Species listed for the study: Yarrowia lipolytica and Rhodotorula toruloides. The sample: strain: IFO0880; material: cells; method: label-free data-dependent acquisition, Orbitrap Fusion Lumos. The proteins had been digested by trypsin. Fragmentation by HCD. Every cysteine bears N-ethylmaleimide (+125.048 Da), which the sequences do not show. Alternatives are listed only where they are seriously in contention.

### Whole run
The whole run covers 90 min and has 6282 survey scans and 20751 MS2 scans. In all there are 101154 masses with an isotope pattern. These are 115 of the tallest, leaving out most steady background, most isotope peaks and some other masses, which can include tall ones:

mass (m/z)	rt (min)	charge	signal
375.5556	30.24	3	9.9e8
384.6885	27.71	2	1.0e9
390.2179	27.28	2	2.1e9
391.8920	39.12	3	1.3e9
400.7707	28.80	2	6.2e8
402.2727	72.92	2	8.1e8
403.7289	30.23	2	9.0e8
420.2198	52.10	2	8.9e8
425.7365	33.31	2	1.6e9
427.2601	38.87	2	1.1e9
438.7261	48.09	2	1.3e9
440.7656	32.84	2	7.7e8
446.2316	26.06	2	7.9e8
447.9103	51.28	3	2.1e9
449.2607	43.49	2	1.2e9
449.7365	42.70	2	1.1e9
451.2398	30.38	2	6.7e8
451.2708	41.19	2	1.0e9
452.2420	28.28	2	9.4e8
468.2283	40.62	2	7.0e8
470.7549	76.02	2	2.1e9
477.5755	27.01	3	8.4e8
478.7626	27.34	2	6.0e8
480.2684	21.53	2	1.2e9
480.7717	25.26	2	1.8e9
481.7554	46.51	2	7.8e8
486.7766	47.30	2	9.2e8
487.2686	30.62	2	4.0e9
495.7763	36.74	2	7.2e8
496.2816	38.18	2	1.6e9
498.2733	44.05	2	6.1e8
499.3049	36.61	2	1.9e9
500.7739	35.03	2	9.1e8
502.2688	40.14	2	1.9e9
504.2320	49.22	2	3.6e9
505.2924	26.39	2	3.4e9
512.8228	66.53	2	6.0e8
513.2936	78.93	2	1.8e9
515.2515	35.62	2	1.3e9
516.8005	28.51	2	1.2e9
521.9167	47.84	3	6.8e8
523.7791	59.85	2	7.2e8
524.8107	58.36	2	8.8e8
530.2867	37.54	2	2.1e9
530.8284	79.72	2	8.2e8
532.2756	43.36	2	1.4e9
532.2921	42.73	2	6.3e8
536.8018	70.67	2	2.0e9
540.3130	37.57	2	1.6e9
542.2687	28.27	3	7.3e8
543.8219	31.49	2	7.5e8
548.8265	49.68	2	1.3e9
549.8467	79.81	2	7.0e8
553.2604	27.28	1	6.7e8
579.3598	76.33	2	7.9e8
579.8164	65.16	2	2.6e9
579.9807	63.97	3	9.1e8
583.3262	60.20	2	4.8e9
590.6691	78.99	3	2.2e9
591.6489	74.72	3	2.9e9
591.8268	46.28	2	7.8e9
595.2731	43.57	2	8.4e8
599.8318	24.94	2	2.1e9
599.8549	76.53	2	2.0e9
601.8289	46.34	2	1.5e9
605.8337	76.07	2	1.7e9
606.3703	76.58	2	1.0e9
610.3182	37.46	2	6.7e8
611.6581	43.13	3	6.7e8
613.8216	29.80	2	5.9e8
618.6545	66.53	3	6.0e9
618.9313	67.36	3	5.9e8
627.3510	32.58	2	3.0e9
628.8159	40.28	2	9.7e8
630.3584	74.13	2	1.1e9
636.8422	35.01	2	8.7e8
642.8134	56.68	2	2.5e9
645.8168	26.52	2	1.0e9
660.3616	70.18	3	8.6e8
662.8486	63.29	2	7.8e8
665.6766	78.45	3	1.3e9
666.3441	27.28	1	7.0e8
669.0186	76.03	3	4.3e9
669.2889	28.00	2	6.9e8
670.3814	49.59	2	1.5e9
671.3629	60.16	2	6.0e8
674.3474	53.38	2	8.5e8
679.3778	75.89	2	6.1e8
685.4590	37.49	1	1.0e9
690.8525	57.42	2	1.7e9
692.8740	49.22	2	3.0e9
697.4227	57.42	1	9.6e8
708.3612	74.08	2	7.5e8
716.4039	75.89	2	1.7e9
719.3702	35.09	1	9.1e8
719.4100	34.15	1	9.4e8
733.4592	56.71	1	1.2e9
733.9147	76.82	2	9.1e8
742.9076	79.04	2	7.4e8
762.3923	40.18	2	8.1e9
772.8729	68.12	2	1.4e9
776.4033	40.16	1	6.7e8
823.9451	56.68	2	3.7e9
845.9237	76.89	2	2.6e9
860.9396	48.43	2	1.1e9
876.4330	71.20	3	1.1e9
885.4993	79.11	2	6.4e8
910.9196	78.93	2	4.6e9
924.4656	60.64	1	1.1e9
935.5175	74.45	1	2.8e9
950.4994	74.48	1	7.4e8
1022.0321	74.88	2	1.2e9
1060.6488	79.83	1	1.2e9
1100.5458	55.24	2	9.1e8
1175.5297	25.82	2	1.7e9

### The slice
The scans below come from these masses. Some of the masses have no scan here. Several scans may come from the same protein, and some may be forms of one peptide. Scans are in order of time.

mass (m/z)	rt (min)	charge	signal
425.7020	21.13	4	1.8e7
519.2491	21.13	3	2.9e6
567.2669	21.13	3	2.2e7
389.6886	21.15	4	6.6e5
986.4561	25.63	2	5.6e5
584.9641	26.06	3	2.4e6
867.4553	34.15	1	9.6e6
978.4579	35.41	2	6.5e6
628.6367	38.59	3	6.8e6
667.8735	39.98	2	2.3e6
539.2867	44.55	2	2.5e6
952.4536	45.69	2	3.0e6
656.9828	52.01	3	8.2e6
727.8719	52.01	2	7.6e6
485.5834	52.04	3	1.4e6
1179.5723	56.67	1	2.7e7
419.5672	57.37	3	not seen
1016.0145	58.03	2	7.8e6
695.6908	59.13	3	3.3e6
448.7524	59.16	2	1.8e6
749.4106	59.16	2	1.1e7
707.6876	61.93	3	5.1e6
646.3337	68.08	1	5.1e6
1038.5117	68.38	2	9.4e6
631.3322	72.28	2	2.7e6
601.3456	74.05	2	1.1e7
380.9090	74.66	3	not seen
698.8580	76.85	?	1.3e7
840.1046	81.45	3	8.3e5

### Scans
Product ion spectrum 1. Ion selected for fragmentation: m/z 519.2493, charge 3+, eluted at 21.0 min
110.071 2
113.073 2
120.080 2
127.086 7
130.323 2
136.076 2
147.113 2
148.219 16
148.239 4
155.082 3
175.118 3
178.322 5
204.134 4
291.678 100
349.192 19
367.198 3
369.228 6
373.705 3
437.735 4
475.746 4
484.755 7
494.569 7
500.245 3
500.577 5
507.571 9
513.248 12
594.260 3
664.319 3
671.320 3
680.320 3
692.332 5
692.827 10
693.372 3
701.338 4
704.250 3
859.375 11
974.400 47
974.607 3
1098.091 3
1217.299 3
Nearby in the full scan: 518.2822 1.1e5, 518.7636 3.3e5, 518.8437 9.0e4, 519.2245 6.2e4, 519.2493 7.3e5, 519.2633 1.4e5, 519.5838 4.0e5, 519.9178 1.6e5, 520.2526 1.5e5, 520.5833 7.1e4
Hits: {"GPGGFGDRDDGRPPR": 0.90}
From: BY PROTMAP: gi|472581792|gb|EMS19507.1| translation initiation factor eIF-4B [Rhodosporidium toruloides NP11] gi|647402528|emb|CDR48761.1| RHTO0S20e00826g1_1 [Rhodosporidium toruloides] (FGENESH: predicted gene_15.31, A0A0K3CMK3)
Peak assignments:
175.118 → y1
369.228 → y3
291.678 → y5(2+)
349.192 → y6(2+)
484.755 → y8(2+)
701.338 → y13(2+)
500.245 → y14(3+)
155.082 → b2
859.375 → b9
974.400 → b10
594.260 → b12(2+)
475.746 → y8-H2O(2+)
664.319 → y12-NH3(2+)
692.332 → y13-H2O(2+)
692.827 → y13-NH3(2+)
127.086 → a2
513.248 → precursor-H2O(3+)
120.080 → Imm-F
500.577 → y14(3+) iso1

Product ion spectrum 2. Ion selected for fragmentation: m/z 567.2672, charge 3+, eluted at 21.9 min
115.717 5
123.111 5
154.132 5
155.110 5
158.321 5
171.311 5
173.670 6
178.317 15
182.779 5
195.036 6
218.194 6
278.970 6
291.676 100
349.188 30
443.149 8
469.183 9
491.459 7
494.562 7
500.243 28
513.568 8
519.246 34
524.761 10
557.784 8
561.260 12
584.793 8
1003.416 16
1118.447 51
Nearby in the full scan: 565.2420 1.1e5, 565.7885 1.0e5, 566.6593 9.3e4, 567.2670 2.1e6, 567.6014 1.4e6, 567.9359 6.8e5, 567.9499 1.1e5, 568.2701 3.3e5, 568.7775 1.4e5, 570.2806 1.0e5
Against scan 1, the neutral mass is about 144.05 Da heavier. The two peak together, so the shorter may have broken off the longer in the ion source. The peaks in common include scan 1's y5(2+), y6(2+) and y14(3+). Shifted by that mass: that scan's b9 to 1003.416 (b11 here), b10 to 1118.447 (b12 here).
Hits: {"SGGPGGFGDRDDGRPPR": 0.60, "anything else": 0.40}
From: BY PROTMAP: gi|472581792|gb|EMS19507.1| translation initiation factor eIF-4B [Rhodosporidium toruloides NP11] gi|647402528|emb|CDR48761.1| RHTO0S20e00826g1_1 [Rhodosporidium toruloides] (FGENESH: predicted gene_15.31, A0A0K3CMK3), if the peptide is right
Peak assignments:
291.676 → y5(2+)
349.188 → y6(2+)
500.243 → y14(3+)
519.246 → y15(3+)
1003.416 → b11
1118.447 → b12
561.260 → precursor-H2O(3+)

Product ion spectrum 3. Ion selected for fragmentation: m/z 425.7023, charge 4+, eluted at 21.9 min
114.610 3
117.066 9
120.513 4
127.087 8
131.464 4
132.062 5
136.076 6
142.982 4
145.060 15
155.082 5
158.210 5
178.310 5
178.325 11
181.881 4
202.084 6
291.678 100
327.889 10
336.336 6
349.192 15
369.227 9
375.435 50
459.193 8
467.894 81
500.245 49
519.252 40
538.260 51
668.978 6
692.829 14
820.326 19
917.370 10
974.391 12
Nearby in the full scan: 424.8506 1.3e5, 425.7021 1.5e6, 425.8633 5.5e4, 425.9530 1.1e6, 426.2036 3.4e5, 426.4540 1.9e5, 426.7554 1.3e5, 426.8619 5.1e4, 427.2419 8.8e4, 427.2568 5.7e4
Against scan 1, this peptide measures about 144.05 Da heavier. The two peak together, so the shorter may have broken off the longer in the ion source. Shared peaks include that scan's y3, y5(2+), y6(2+) and y14(3+).
Hits: {"SGGPGGFGDRDDGRPPR": 0.90}
From: BY PROTMAP: gi|472581792|gb|EMS19507.1| translation initiation factor eIF-4B [Rhodosporidium toruloides NP11] gi|647402528|emb|CDR48761.1| RHTO0S20e00826g1_1 [Rhodosporidium toruloides] (FGENESH: predicted gene_15.31, A0A0K3CMK3)
Peak assignments:
369.227 → y3
291.678 → y5(2+)
349.192 → y6(2+)
467.894 → y13(3+)
500.245 → y14(3+)
375.435 → y14(4+)
519.252 → y15(3+)
538.260 → y16(3+)
145.060 → b2
202.084 → b3
692.829 → y13-NH3(2+)
117.066 → a2
127.087 → int. GP-CO
155.082 → int. GP

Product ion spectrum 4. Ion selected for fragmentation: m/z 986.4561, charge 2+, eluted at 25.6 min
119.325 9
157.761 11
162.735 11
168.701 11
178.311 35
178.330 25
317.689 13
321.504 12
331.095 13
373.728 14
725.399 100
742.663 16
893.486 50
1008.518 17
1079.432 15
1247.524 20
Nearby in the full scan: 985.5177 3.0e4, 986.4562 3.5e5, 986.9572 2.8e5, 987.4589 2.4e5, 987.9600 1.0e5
Hits: {"STAASQGM(ox)DVDPAPPQQQK": 0.60, "anything else": 0.40}
From: BY PROTMAP: gi|472587423|gb|EMS24922.1| protein bcp1 [Rhodosporidium toruloides NP11] gi|647401355|emb|CDR47529.1| RHTO0S14e04918g1_1 [Rhodosporidium toruloides] (FGENESH: predicted gene_2.700, A0A0K3CAV2), if the peptide is right
Peak assignments:
725.399 → y6
893.486 → y8
1008.518 → y9
1079.432 → b11
1247.524 → b13

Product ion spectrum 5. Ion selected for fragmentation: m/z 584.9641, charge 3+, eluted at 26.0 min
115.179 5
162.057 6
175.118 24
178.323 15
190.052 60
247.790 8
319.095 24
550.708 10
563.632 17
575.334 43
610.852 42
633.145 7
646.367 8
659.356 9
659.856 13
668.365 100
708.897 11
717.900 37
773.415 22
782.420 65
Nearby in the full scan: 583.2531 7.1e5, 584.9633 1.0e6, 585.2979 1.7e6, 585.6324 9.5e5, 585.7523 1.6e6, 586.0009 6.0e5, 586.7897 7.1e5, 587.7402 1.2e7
Hits: {"(ac)-M(ox)EVDAPAAQPRPTRR": 0.90}
From: 26S proteasome subunit RPN7-domain containing protein (FGENESH: predicted gene_17.28, A0A0K3CNX9)
Peak assignments:
175.118 → y1
575.334 → y10(2+)
610.852 → y11(2+)
668.365 → y12(2+)
717.900 → y13(2+)
782.420 → y14(2+)
190.052 → b1
319.095 → b2
659.356 → y12-H2O(2+)
659.856 → y12-NH3(2+)
708.897 → y13-H2O(2+)
773.415 → y14-H2O(2+)
162.057 → a1
563.632 → precursor-CH4SO(3+)

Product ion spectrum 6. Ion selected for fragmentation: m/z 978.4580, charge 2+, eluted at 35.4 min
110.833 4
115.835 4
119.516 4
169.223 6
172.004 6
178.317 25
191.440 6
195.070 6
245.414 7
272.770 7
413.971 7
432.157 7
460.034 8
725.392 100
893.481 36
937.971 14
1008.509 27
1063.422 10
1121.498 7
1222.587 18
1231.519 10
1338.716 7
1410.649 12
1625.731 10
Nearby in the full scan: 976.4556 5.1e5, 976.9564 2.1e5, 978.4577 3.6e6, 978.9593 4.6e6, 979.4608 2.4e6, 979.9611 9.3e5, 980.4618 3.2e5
Hits: {"STAASQGMDVDPAPPQQQK": 0.90}
From: BY PROTMAP: gi|472587423|gb|EMS24922.1| protein bcp1 [Rhodosporidium toruloides NP11] gi|647401355|emb|CDR47529.1| RHTO0S14e04918g1_1 [Rhodosporidium toruloides] (FGENESH: predicted gene_2.700, A0A0K3CAV2)
Peak assignments:
725.392 → y6
893.481 → y8
1008.509 → y9
1222.587 → y11
1410.649 → y13
1625.731 → y15
1063.422 → b11
1231.519 → b13

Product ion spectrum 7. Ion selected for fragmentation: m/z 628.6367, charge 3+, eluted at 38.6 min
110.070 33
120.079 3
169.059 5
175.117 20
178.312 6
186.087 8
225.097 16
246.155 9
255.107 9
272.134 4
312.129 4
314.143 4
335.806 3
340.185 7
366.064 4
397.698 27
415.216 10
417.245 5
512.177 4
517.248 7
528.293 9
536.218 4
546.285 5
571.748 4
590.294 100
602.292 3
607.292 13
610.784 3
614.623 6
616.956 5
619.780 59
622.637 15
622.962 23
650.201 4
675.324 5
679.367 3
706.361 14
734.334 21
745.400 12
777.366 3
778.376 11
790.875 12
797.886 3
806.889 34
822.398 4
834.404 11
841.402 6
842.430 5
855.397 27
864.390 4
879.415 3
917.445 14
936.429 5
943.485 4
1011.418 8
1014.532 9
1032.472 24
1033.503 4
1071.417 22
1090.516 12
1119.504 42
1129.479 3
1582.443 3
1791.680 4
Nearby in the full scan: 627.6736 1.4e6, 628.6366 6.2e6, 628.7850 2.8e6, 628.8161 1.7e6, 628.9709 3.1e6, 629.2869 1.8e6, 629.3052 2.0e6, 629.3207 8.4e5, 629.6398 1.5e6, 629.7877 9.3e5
Hits: {"DRGPPRDGPGGFEEIER": 0.99}
From: BY PROTMAP: gi|472581792|gb|EMS19507.1| translation initiation factor eIF-4B [Rhodosporidium toruloides NP11] gi|647402528|emb|CDR48761.1| RHTO0S20e00826g1_1 [Rhodosporidium toruloides] (FGENESH: predicted gene_15.31, A0A0K3CMK3)
Peak assignments:
175.117 → y1
417.245 → y3
546.285 → y4
675.324 → y5
822.398 → y6
879.415 → y7
936.429 → y8
1033.503 → y9
517.248 → y9(2+)
1090.516 → y10
778.376 → y14(2+)
806.889 → y15(2+)
590.294 → y16(3+)
272.134 → b2
679.367 → b6
340.185 → b6(2+)
397.698 → b7(2+)
734.334 → b14(2+)
790.875 → b15(2+)
855.397 → b16(2+)
797.886 → y15-H2O(2+)
255.107 → b2-NH3
312.129 → b3-NH3
777.366 → b7-NH3
622.637 → precursor-H2O(3+)
622.962 → precursor-NH3(3+)
120.079 → Imm-F

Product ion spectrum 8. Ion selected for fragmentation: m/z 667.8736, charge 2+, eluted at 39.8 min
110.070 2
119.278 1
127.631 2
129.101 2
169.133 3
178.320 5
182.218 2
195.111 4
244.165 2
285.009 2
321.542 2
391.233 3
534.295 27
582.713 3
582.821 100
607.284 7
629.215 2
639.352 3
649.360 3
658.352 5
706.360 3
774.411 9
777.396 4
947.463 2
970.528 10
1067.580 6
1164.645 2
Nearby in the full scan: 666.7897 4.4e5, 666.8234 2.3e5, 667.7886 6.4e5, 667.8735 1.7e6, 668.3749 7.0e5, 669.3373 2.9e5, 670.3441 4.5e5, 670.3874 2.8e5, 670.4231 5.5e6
Hits: {"AVPPPVPGTATATR": 0.90}
From: BY PROTMAP: gi|342321174|gb|EGU13109.1| Proteophosphoglycan ppg4 [Rhodotorula glutinis ATCC 204091] (FGENESH: predicted gene_12.185, A0A0K3CKH1)
Peak assignments:
774.411 → y8
970.528 → y10
1067.580 → y11
534.295 → y11(2+)
1164.645 → y12
582.821 → y12(2+)
195.111 → int. PP
391.233 → int. VPPP

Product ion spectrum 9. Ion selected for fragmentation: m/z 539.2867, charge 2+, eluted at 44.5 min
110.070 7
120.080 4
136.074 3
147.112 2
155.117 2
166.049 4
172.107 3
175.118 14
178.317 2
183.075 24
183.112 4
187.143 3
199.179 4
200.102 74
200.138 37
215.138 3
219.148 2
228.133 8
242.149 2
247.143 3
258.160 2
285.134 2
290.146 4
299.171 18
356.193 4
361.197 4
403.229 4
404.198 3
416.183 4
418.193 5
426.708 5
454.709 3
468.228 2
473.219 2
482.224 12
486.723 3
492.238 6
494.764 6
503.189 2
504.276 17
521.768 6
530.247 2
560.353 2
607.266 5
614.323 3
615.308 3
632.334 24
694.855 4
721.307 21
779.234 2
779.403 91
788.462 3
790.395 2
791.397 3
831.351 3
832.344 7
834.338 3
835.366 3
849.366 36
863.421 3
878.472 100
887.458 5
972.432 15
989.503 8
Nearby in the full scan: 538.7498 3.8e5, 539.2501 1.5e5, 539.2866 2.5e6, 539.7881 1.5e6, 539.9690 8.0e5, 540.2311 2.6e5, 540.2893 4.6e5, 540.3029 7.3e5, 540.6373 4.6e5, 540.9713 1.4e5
Hits: {"AQVFQTLDR": 0.99}
From: 3-dehydrosphinganine reductase (FGENESH: predicted gene_11.255, A0A0K3CLT1)
Peak assignments:
175.118 → y1
290.146 → y2
403.229 → y3
504.276 → y4
632.334 → y5
779.403 → y6
878.472 → y7
200.102 → b2
299.171 → b3
614.323 → y5-H2O
615.308 → y5-NH3
989.503 → y8-NH3
494.764 → y8-H2O(2+)
183.075 → b2-NH3
172.107 → a2
187.143 → int. TL-CO
215.138 → int. TL
219.148 → int. VF-CO
247.143 → int. VF
120.080 → Imm-F
Apparently also in the isolation window: NLQNDMWR/2 at m/z 538.75, with b2 228.133, b3 356.193, y2 361.197, y3 492.238, y4 607.266, y5 721.307, y6 849.366

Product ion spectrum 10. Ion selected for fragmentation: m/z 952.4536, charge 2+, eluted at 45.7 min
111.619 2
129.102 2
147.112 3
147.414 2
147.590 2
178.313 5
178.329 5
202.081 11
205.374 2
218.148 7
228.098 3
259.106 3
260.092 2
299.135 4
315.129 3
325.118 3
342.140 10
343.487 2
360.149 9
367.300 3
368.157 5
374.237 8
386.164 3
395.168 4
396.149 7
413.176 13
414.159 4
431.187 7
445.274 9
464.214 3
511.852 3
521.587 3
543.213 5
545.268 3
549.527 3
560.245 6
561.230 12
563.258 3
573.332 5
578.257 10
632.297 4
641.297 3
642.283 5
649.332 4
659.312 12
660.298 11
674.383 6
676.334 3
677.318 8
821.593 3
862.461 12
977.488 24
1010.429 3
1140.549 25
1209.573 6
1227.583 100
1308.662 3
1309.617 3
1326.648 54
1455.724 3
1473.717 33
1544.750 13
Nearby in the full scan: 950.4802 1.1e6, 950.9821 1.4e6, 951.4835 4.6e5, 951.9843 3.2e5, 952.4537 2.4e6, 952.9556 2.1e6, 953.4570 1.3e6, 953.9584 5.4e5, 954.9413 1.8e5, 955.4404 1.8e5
Hits: {"NSGTAFVSYDSTTQAGVAK": 0.99}
From: a variant or close relative of Pentatricopeptide repeat protein (Rt10032_c05g2466, A0A511KDH9)
Peak assignments:
147.112 → y1
218.148 → y2
374.237 → y4
445.274 → y5
573.332 → y6
674.383 → y7
862.461 → y9
977.488 → y10
1140.549 → y11
1227.583 → y12
1326.648 → y13
1473.717 → y14
1544.750 → y15
202.081 → b2
259.106 → b3
360.149 → b4
431.187 → b5
578.257 → b6
677.318 → b7
129.102 → y1-H2O
1209.573 → y12-H2O
1309.617 → y13-NH3
1455.724 → y14-H2O
342.140 → b4-H2O
413.176 → b5-H2O
414.159 → b5-NH3
560.245 → b6-H2O
561.230 → b6-NH3
659.312 → b7-H2O
660.298 → b7-NH3
649.332 → a7

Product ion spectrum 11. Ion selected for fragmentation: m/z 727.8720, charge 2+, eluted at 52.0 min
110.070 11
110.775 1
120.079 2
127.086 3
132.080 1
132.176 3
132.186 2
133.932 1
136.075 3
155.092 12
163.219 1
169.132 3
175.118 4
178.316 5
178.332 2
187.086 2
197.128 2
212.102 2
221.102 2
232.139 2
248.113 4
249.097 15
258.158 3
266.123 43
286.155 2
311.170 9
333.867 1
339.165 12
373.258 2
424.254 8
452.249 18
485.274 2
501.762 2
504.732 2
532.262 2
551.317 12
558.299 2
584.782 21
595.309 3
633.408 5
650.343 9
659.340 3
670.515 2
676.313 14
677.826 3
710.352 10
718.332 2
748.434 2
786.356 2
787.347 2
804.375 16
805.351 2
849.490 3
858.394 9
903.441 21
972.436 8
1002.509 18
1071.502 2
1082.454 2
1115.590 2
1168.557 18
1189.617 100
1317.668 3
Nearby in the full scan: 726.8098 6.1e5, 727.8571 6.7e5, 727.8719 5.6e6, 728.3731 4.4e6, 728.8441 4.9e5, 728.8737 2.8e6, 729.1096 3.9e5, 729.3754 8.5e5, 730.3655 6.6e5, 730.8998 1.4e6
Hits: {"HQPNETDFLVVR": 0.99}
From: Atypical/TAF1 protein kinase (FGENESH: predicted gene_1.38, A0A0K3C6A7)
Peak assignments:
175.118 → y1
373.258 → y3
633.408 → y5
748.434 → y6
849.490 → y7
1189.617 → y10
595.309 → y10(2+)
1317.668 → y11
659.340 → y11(2+)
266.123 → b2
650.343 → y11-H2O(2+)
248.113 → b2-H2O
249.097 → b2-NH3
212.102 → int. PN
110.070 → Imm-H
120.079 → Imm-F

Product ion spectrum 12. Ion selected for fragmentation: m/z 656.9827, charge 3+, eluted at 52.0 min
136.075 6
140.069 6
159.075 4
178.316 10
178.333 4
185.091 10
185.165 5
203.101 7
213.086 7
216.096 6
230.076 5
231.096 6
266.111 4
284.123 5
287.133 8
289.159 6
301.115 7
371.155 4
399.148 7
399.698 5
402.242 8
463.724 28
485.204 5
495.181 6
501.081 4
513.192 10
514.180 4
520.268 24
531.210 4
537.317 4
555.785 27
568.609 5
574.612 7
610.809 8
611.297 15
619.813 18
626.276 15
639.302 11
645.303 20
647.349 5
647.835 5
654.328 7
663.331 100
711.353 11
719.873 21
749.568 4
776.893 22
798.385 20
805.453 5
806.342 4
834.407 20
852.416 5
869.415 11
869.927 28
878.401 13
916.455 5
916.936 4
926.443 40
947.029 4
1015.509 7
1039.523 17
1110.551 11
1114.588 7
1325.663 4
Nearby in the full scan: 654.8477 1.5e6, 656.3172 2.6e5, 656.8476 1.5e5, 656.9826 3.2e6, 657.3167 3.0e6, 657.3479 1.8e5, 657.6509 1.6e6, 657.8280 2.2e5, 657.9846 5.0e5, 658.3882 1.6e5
Hits: {"ETADNLSQALGASGHDLGGR": 0.99}
From: BY PROTMAP: gi|472581792|gb|EMS19507.1| translation initiation factor eIF-4B [Rhodosporidium toruloides NP11] gi|647402528|emb|CDR48761.1| RHTO0S20e00826g1_1 [Rhodosporidium toruloides] (FGENESH: predicted gene_15.31, A0A0K3CMK3)
Peak assignments:
289.159 → y3
402.242 → y4
654.328 → y6
711.353 → y7
798.385 → y8
399.698 → y8(2+)
869.415 → y9
926.443 → y10
463.724 → y10(2+)
1039.523 → y11
520.268 → y11(2+)
1110.551 → y12
555.785 → y12(2+)
619.813 → y13(2+)
1325.663 → y14
663.331 → y14(2+)
719.873 → y15(2+)
776.893 → y16(2+)
834.407 → y17(2+)
869.927 → y18(2+)
231.096 → b2
531.210 → b5
610.809 → y13-H2O(2+)
611.297 → y13-NH3(2+)
213.086 → b2-H2O
284.123 → b3-H2O
399.148 → b4-H2O
513.192 → b5-H2O
514.180 → b5-NH3
626.276 → b6-H2O
203.101 → a2
159.075 → int. AS
216.096 → int. SQ
230.076 → int. DN
287.133 → int. SQA
301.115 → int. ADN

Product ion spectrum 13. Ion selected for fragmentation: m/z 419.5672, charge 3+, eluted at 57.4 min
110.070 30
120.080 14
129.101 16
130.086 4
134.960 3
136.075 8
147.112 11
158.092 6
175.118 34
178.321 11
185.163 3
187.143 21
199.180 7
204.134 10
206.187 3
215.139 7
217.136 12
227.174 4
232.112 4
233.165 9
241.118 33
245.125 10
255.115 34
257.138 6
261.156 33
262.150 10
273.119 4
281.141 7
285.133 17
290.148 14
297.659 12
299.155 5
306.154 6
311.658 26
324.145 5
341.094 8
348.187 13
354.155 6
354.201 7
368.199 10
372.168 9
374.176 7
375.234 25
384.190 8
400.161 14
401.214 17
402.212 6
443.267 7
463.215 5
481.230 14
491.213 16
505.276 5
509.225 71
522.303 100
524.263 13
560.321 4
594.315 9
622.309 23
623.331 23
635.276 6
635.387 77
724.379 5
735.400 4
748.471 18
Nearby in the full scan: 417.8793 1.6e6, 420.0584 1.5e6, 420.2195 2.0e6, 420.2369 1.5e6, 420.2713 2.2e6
Hits: {"HFSHLLFLSR": 0.99}
From: BY PROTMAP: gi|472587423|gb|EMS24922.1| protein bcp1 [Rhodosporidium toruloides NP11] gi|647401355|emb|CDR47529.1| RHTO0S14e04918g1_1 [Rhodosporidium toruloides] (FGENESH: predicted gene_2.700, A0A0K3CAV2)
Peak assignments:
175.118 → y1
262.150 → y2
375.234 → y3
522.303 → y4
635.387 → y5
748.471 → y6
443.267 → y7(2+)
560.321 → y9(2+)
285.133 → b2
372.168 → b3
509.225 → b4
255.115 → b4(2+)
622.309 → b5
311.658 → b5(2+)
735.400 → b6
368.199 → b6(2+)
158.092 → y1-NH3
245.125 → y2-NH3
505.276 → y4-NH3
354.155 → b3-H2O
491.213 → b4-H2O
257.138 → a2
481.230 → a4
594.315 → a5
199.180 → int. LL-CO
227.174 → int. LL
110.070 → Imm-H
120.080 → Imm-F

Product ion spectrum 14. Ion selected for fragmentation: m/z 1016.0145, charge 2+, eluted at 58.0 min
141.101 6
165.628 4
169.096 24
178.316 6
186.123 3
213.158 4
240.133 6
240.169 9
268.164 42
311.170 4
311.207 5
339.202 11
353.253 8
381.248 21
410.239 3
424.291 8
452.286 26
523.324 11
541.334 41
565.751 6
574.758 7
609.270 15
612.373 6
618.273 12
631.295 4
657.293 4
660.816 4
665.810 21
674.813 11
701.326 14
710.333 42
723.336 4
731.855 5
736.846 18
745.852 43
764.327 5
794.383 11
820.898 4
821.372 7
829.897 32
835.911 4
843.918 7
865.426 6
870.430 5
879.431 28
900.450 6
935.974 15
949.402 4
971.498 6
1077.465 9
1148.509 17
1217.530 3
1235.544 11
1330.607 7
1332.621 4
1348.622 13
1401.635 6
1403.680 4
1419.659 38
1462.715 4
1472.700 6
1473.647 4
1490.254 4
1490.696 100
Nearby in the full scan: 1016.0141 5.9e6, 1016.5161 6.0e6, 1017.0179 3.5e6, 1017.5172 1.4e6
Hits: {"SPAQNEHGQQASLAAPAVLAA": 0.99}
From: BY PROTMAP: gi|342321174|gb|EGU13109.1| Proteophosphoglycan ppg4 [Rhodotorula glutinis ATCC 204091] (FGENESH: predicted gene_12.185, A0A0K3CKH1)
Peak assignments:
541.334 → y6
612.373 → y7
764.327 → b7
949.402 → b9
1077.465 → b10
1148.509 → b11
574.758 → b11(2+)
1235.544 → b12
618.273 → b12(2+)
1348.622 → b13
674.813 → b13(2+)
1419.659 → b14
710.333 → b14(2+)
1490.696 → b15
745.852 → b15(2+)
794.383 → b16(2+)
829.897 → b17(2+)
879.431 → b18(2+)
935.974 → b19(2+)
971.498 → b20(2+)
565.751 → b11-H2O(2+)
1217.530 → b12-H2O
1330.607 → b13-H2O
665.810 → b13-H2O(2+)
701.326 → b14-H2O(2+)
1472.700 → b15-H2O
736.846 → b15-H2O(2+)
820.898 → b17-H2O(2+)
870.430 → b18-H2O(2+)
141.101 → int. PA-CO
169.096 → int. PA
213.158 → int. VL
240.133 → int. AAP
268.164 → int. PAV
311.170 → int. AAPA
339.202 → int. APAV
381.248 → int. PAVL
452.286 → int. PAVLA

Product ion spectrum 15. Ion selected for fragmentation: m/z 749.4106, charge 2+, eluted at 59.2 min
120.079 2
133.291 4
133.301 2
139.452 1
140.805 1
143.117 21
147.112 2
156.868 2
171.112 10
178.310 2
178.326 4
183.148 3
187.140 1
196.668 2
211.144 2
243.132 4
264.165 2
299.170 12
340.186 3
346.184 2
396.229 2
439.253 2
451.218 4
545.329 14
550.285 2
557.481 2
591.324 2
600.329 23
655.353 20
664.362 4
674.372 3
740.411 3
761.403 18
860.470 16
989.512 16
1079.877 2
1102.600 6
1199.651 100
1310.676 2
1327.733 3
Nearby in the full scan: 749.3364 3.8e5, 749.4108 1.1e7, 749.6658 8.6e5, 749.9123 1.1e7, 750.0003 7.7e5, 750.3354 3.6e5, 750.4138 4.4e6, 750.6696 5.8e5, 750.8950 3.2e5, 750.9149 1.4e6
Hits: {"GIQPLEVSEPTSLK": 0.99}
From: Fe2OG dioxygenase domain-containing protein (AAT19DRAFT_10482, A0A2S9ZYV7)
Peak assignments:
147.112 → y1
545.329 → y5
674.372 → y6
761.403 → y7
860.470 → y8
989.512 → y9
1102.600 → y10
1199.651 → y11
600.329 → y11(2+)
664.362 → y12(2+)
171.112 → b2
299.170 → b3
396.229 → b4
591.324 → y11-H2O(2+)
1310.676 → y12-NH3
655.353 → y12-H2O(2+)
143.117 → a2
740.411 → precursor-H2O(2+)
183.148 → int. PL-CO
211.144 → int. PL
243.132 → int. LE
340.186 → int. PLE
439.253 → int. PLEV

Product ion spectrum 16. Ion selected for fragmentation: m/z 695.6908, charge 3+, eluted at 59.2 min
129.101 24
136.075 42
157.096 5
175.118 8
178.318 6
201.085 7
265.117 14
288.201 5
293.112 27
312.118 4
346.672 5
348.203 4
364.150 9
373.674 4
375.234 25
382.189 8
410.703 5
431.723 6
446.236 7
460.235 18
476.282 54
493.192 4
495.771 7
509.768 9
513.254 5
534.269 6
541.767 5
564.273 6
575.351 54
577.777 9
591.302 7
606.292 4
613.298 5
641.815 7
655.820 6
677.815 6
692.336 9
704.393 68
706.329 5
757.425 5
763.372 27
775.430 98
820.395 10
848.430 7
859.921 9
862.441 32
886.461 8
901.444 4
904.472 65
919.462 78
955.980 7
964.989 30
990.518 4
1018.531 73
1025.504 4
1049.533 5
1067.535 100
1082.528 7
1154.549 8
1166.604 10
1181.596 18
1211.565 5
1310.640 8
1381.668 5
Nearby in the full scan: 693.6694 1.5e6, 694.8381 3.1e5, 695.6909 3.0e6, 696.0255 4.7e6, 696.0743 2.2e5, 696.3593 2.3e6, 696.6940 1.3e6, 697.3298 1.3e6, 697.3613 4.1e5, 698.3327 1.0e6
Hits: {"GVPIHTDQAVYEAEVTSLR": 0.99}
From: Hamartin protein-domain containing protein (FGENESH: predicted gene_4.188, A0A0K3CH82)
Peak assignments:
175.118 → y1
288.201 → y2
375.234 → y3
476.282 → y4
575.351 → y5
704.393 → y6
775.430 → y7
904.472 → y8
1067.535 → y9
534.269 → y9(2+)
1166.604 → y10
859.921 → y15(2+)
964.989 → y17(2+)
157.096 → b2
848.430 → b8
919.462 → b9
460.235 → b9(2+)
1018.531 → b10
509.768 → b10(2+)
1181.596 → b11
591.302 → b11(2+)
1310.640 → b12
655.820 → b12(2+)
1381.668 → b13
955.980 → b18(2+)
757.425 → y7-H2O
886.461 → y8-H2O
1049.533 → y9-H2O
901.444 → b9-H2O
129.101 → a2
201.085 → int. EA
265.117 → int. YE-CO
293.112 → int. YE
348.203 → int. PIH
364.150 → int. YEA
493.192 → int. YEAE
564.273 → int. PIHTD
692.336 → int. PIHTDQ
136.075 → Imm-Y

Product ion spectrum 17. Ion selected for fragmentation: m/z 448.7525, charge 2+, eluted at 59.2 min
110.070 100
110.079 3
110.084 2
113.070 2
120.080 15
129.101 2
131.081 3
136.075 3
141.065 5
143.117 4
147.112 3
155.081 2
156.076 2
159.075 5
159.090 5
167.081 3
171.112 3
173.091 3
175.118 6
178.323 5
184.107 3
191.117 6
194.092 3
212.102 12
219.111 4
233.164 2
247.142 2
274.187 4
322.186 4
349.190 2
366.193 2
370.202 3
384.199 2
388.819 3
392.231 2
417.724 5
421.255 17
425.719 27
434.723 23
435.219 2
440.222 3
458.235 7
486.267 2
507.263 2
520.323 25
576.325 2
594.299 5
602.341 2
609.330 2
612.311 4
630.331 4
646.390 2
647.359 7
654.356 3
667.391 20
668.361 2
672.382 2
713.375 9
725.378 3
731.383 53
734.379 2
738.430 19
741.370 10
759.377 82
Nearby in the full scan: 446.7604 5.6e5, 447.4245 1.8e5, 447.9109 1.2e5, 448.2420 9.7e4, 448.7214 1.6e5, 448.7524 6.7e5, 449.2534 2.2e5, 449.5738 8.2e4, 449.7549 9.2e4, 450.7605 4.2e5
Hits: {"GTAFVVFR": 0.99}
From: Pentatricopeptide repeat protein (Rt10032_c05g2466, A0A511KDH9)
Peak assignments:
175.118 → y1
322.186 → y2
421.255 → y3
520.323 → y4
667.391 → y5
738.430 → y6
159.075 → b2
141.065 → b2-H2O
212.102 → b3-H2O
458.235 → b5-H2O
131.081 → a2
120.080 → Imm-F

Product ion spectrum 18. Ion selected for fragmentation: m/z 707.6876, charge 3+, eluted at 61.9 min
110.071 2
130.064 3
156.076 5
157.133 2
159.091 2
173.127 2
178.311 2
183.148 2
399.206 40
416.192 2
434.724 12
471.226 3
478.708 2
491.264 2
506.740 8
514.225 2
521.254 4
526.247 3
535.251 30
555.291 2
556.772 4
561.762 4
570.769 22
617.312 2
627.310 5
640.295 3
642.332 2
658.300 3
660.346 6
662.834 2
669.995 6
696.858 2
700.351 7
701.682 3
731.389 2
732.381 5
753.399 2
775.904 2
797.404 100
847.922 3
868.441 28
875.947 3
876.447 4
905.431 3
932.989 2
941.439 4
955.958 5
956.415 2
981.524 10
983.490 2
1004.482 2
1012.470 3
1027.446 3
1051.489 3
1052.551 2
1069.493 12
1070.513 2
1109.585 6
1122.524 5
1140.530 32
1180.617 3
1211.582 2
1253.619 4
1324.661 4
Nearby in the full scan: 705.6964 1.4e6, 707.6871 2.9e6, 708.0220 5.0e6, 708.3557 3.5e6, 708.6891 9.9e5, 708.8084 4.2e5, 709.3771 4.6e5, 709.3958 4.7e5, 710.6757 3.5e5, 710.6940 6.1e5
Hits: {"LPTDGSSPWAGALAPGARPYH": 0.99}
From: receptor protein-tyrosine kinase (FGENESH: predicted gene_7.425, A0A0K3CEN5)
Peak assignments:
156.076 → y1
416.192 → y3
700.351 → y6
797.404 → y7
399.206 → y7(2+)
868.441 → y8
434.724 → y8(2+)
981.524 → y9
491.264 → y9(2+)
1052.551 → y10
1109.585 → y11
555.291 → y11(2+)
1180.617 → y12
732.381 → y14(2+)
775.904 → y15(2+)
847.922 → y17(2+)
905.431 → y18(2+)
955.958 → y19(2+)
1004.482 → y20(2+)
669.995 → y20(3+)
658.300 → b7
941.439 → b9
1012.470 → b10
1069.493 → b11
1140.530 → b12
1253.619 → b13
1324.661 → b14
983.490 → b20(2+)
640.295 → b7-H2O
1051.489 → b11-H2O
1122.524 → b12-H2O
183.148 → a2
701.682 → precursor-H2O(3+)
642.332 → int. PGARPY
110.071 → Imm-H
159.091 → Imm-W

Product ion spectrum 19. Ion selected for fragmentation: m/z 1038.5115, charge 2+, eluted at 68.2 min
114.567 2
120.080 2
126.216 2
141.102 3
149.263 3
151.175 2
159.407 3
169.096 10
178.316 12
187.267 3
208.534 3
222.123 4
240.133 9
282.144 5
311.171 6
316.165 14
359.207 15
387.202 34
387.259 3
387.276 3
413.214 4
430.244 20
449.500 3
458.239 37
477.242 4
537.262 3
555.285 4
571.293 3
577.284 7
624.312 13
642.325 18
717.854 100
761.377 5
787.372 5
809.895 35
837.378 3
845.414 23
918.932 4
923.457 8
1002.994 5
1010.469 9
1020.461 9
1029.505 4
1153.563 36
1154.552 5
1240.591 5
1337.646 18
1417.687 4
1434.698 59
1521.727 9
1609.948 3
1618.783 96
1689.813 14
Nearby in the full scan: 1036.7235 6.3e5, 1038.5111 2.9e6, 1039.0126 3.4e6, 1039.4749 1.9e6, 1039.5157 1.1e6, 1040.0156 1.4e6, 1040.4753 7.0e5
Hits: {"APAFAPSPPSPPTAYFSNTR": 0.99}
From: BY PROTMAP: gi|342321174|gb|EGU13109.1| Proteophosphoglycan ppg4 [Rhodotorula glutinis ATCC 204091] (FGENESH: predicted gene_12.185, A0A0K3CKH1)
Peak assignments:
477.242 → y4
624.312 → y5
787.372 → y6
1153.563 → y10
577.284 → y10(2+)
1240.591 → y11
1337.646 → y12
1434.698 → y13
717.854 → y13(2+)
1521.727 → y14
761.377 → y14(2+)
1618.783 → y15
809.895 → y15(2+)
1689.813 → y16
845.414 → y16(2+)
1002.994 → y19(2+)
169.096 → b2
240.133 → b3
387.202 → b4
458.239 → b5
555.285 → b6
642.325 → b7
923.457 → b10
1417.687 → y13-NH3
222.123 → b3-H2O
141.102 → a2
359.207 → a4
430.244 → a5
1029.505 → precursor-H2O(2+)
282.144 → int. PSP
316.165 → int. PAF
120.080 → Imm-F

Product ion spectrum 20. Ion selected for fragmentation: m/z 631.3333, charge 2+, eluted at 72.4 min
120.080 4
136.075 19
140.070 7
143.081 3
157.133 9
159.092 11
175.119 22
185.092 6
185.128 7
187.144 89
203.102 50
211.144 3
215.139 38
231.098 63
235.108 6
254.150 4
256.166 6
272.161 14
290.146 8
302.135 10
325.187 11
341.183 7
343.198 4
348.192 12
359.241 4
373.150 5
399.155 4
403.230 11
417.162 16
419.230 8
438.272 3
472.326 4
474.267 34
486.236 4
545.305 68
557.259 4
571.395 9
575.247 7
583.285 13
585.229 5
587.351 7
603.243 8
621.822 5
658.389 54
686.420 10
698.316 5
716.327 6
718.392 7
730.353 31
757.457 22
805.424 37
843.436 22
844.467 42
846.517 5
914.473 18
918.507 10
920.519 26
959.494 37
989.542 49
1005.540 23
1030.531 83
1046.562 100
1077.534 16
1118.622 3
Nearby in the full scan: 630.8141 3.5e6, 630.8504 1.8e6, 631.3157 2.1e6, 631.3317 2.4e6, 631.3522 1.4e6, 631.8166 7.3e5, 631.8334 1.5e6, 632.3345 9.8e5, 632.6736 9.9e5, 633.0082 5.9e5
Hits: {"ALYALFSTYGR": 0.85, "anything else": 0.15}
From: Pentatricopeptide repeat protein (Rt10032_c05g2466, A0A511KDH9)
Peak assignments:
175.119 → y1
583.285 → y5
730.353 → y6
843.436 → y7
914.473 → y8
1077.534 → y9
185.128 → b2
348.192 → b3
419.230 → b4
1030.531 → b9
157.133 → a2
120.080 → Imm-F
136.075 → Imm-Y

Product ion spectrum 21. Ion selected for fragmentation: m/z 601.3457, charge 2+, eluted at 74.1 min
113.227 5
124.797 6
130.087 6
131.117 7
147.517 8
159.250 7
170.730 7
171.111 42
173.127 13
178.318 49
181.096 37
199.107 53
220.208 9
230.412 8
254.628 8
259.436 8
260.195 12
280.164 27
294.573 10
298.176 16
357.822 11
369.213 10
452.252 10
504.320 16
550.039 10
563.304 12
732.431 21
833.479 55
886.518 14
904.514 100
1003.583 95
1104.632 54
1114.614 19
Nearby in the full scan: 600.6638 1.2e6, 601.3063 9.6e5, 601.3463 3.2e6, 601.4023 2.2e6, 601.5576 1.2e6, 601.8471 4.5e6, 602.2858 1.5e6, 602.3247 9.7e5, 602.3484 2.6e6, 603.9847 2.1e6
Hits: {"PTVATVEMLLK": 0.99}
From: Pentatricopeptide repeat protein (Rt10032_c05g2466, A0A511KDH9)
Peak assignments:
260.195 → y2
504.320 → y4
732.431 → y6
833.479 → y7
904.514 → y8
1003.583 → y9
1104.632 → y10
199.107 → b2
298.176 → b3
369.213 → b4
130.087 → y1-NH3
181.096 → b2-H2O
280.164 → b3-H2O
452.252 → b5-H2O
171.111 → a2

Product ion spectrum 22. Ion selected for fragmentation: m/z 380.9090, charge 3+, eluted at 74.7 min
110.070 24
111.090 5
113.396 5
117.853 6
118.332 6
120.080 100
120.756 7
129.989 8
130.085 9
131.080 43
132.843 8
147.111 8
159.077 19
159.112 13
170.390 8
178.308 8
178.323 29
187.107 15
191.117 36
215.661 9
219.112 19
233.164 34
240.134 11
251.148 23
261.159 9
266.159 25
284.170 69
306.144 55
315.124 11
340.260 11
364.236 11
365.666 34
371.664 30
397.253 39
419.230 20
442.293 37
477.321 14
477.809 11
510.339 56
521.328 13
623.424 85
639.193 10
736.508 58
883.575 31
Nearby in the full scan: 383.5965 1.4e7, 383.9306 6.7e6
Hits: {"VSAFLLLLHK": 0.99}
From: Hamartin protein-domain containing protein (FGENESH: predicted gene_4.188, A0A0K3CH82)
Peak assignments:
147.111 → y1
284.170 → y2
397.253 → y3
510.339 → y4
623.424 → y5
736.508 → y6
883.575 → y7
442.293 → y7(2+)
477.809 → y8(2+)
521.328 → y9(2+)
187.107 → b2
130.085 → y1-NH3
266.159 → y2-H2O
240.134 → b3-H2O
159.112 → a2
131.080 → int. SA-CO
159.077 → int. SA
191.117 → int. AF-CO
219.112 → int. AF
233.164 → int. FL-CO
251.148 → int. LH
261.159 → int. FL
306.144 → int. SAF
340.260 → int. LLL
364.236 → int. LLH
419.230 → int. SAFL
110.070 → Imm-H
120.080 → Imm-F

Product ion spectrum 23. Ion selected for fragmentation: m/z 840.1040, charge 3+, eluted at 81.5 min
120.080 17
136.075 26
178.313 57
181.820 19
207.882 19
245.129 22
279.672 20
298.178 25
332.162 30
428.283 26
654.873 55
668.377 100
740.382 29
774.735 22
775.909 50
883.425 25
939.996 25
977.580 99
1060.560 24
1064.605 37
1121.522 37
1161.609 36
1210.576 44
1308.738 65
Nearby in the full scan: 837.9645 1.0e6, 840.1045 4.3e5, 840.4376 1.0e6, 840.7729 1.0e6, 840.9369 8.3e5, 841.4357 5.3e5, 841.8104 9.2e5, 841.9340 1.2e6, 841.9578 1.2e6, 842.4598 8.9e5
Hits: {"PVTPLCQSTSAPFSPLVPLSHSK": 0.90}
From: Capsular related protein, Esterase, SGNH hydrolase-type domain containing (FGENESH: predicted gene_1.804, A0A0K3C7W3)
Peak assignments:
668.377 → y6
977.580 → y9
1064.605 → y10
1308.738 → y12
654.873 → y12(2+)
1161.609 → y21(2+)
774.735 → y21(3+)
298.178 → b3
1210.576 → b11
775.909 → y15-NH3(2+)
1121.522 → b10-H2O
245.129 → int. PF
332.162 → int. PFS
120.080 → Imm-F

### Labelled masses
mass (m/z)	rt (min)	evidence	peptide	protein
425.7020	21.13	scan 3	SGGPGGFGDRDDGRPPR	BY PROTMAP: gi|472581792|gb|EMS19507.1| translation initiation factor eIF-4B [Rhodosporidium toruloides NP11] gi|647402528|emb|CDR48761.1| RHTO0S20e00826g1_1 [Rhodosporidium toruloides] (A0A0K3CMK3)
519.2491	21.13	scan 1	GPGGFGDRDDGRPPR	BY PROTMAP: gi|472581792|gb|EMS19507.1| translation initiation factor eIF-4B [Rhodosporidium toruloides NP11] gi|647402528|emb|CDR48761.1| RHTO0S20e00826g1_1 [Rhodosporidium toruloides] (A0A0K3CMK3)
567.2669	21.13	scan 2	SGGPGGFGDRDDGRPPR (uncertain)	BY PROTMAP: gi|472581792|gb|EMS19507.1| translation initiation factor eIF-4B [Rhodosporidium toruloides NP11] gi|647402528|emb|CDR48761.1| RHTO0S20e00826g1_1 [Rhodosporidium toruloides] (A0A0K3CMK3), if the peptide is right
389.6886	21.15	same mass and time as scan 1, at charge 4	GPGGFGDRDDGRPPR	BY PROTMAP: gi|472581792|gb|EMS19507.1| translation initiation factor eIF-4B [Rhodosporidium toruloides NP11] gi|647402528|emb|CDR48761.1| RHTO0S20e00826g1_1 [Rhodosporidium toruloides] (A0A0K3CMK3)
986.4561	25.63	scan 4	STAASQGM(ox)DVDPAPPQQQK (uncertain)	BY PROTMAP: gi|472587423|gb|EMS24922.1| protein bcp1 [Rhodosporidium toruloides NP11] gi|647401355|emb|CDR47529.1| RHTO0S14e04918g1_1 [Rhodosporidium toruloides] (A0A0K3CAV2), if the peptide is right
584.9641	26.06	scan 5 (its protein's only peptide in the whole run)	(ac)-M(ox)EVDAPAAQPRPTRR	26S proteasome subunit RPN7-domain containing protein (A0A0K3CNX9) (rests on one peptide)
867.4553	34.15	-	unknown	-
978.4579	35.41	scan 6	STAASQGMDVDPAPPQQQK	BY PROTMAP: gi|472587423|gb|EMS24922.1| protein bcp1 [Rhodosporidium toruloides NP11] gi|647401355|emb|CDR47529.1| RHTO0S14e04918g1_1 [Rhodosporidium toruloides] (A0A0K3CAV2)
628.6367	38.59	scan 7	DRGPPRDGPGGFEEIER	BY PROTMAP: gi|472581792|gb|EMS19507.1| translation initiation factor eIF-4B [Rhodosporidium toruloides NP11] gi|647402528|emb|CDR48761.1| RHTO0S20e00826g1_1 [Rhodosporidium toruloides] (A0A0K3CMK3)
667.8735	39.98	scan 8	AVPPPVPGTATATR	BY PROTMAP: gi|342321174|gb|EGU13109.1| Proteophosphoglycan ppg4 [Rhodotorula glutinis ATCC 204091] (A0A0K3CKH1)
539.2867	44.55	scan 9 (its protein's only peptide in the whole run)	AQVFQTLDR	3-dehydrosphinganine reductase (A0A0K3CLT1) (rests on one peptide)
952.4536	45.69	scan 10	NSGTAFVSYDSTTQAGVAK	a variant or close relative of Pentatricopeptide repeat protein (A0A511KDH9)
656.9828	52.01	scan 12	ETADNLSQALGASGHDLGGR	BY PROTMAP: gi|472581792|gb|EMS19507.1| translation initiation factor eIF-4B [Rhodosporidium toruloides NP11] gi|647402528|emb|CDR48761.1| RHTO0S20e00826g1_1 [Rhodosporidium toruloides] (A0A0K3CMK3)
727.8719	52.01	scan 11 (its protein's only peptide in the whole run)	HQPNETDFLVVR	Atypical/TAF1 protein kinase (A0A0K3C6A7) (rests on one peptide)
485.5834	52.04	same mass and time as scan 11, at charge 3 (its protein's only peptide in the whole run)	HQPNETDFLVVR	Atypical/TAF1 protein kinase (A0A0K3C6A7) (rests on one peptide)
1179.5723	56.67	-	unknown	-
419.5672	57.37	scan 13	HFSHLLFLSR	BY PROTMAP: gi|472587423|gb|EMS24922.1| protein bcp1 [Rhodosporidium toruloides NP11] gi|647401355|emb|CDR47529.1| RHTO0S14e04918g1_1 [Rhodosporidium toruloides] (A0A0K3CAV2)
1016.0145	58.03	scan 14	SPAQNEHGQQASLAAPAVLAA	BY PROTMAP: gi|342321174|gb|EGU13109.1| Proteophosphoglycan ppg4 [Rhodotorula glutinis ATCC 204091] (A0A0K3CKH1)
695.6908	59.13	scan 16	GVPIHTDQAVYEAEVTSLR	Hamartin protein-domain containing protein (A0A0K3CH82)
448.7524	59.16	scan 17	GTAFVVFR	Pentatricopeptide repeat protein (A0A511KDH9)
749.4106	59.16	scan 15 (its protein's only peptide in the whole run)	GIQPLEVSEPTSLK	Fe2OG dioxygenase domain-containing protein (A0A2S9ZYV7) (rests on one peptide)
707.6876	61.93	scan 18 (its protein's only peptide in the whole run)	LPTDGSSPWAGALAPGARPYH	receptor protein-tyrosine kinase (A0A0K3CEN5) (rests on one peptide)
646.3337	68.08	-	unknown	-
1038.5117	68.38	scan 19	APAFAPSPPSPPTAYFSNTR	BY PROTMAP: gi|342321174|gb|EGU13109.1| Proteophosphoglycan ppg4 [Rhodotorula glutinis ATCC 204091] (A0A0K3CKH1)
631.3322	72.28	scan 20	ALYALFSTYGR	Pentatricopeptide repeat protein (A0A511KDH9)
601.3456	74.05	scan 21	PTVATVEMLLK	Pentatricopeptide repeat protein (A0A511KDH9)
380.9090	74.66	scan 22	VSAFLLLLHK	Hamartin protein-domain containing protein (A0A0K3CH82)
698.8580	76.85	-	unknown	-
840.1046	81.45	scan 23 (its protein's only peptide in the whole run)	PVTPLCQSTSAPFSPLVPLSHSK	Capsular related protein, Esterase, SGNH hydrolase-type domain containing (A0A0K3C7W3) (rests on one peptide)

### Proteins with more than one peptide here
- Scans 1, 3, 7 and 12: 4 peptides of BY PROTMAP: gi|472581792|gb|EMS19507.1| translation initiation factor eIF-4B [Rhodosporidium toruloides NP11] gi|647402528|emb|CDR48761.1| RHTO0S20e00826g1_1 [Rhodosporidium toruloides] (FGENESH: predicted gene_15.31, A0A0K3CMK3). These scans cover residues 67-83, 141-160 and 205-221 of its 501 residues. Scan 2 may belong here too.
- Scans 6 and 13: 2 peptides of BY PROTMAP: gi|472587423|gb|EMS24922.1| protein bcp1 [Rhodosporidium toruloides NP11] gi|647401355|emb|CDR47529.1| RHTO0S14e04918g1_1 [Rhodosporidium toruloides] (FGENESH: predicted gene_2.700, A0A0K3CAV2). These scans cover residues 5-23 and 214-223 of its 341 residues. Scan 4 may belong here too.
- Scans 8, 14 and 19: 3 peptides of BY PROTMAP: gi|342321174|gb|EGU13109.1| Proteophosphoglycan ppg4 [Rhodotorula glutinis ATCC 204091] (FGENESH: predicted gene_12.185, A0A0K3CKH1). These scans cover residues 349-382 and 415-435 of its 435 residues.
- Scans 10, 17, 20 and 21: 4 peptides of Pentatricopeptide repeat protein (Rt10032_c05g2466, A0A511KDH9) or of its close relatives.
- Scans 16 and 22: 2 peptides of Hamartin protein-domain containing protein (FGENESH: predicted gene_4.188, A0A0K3CH82). These scans cover residues 101-110 and 499-517 of its 1222 residues.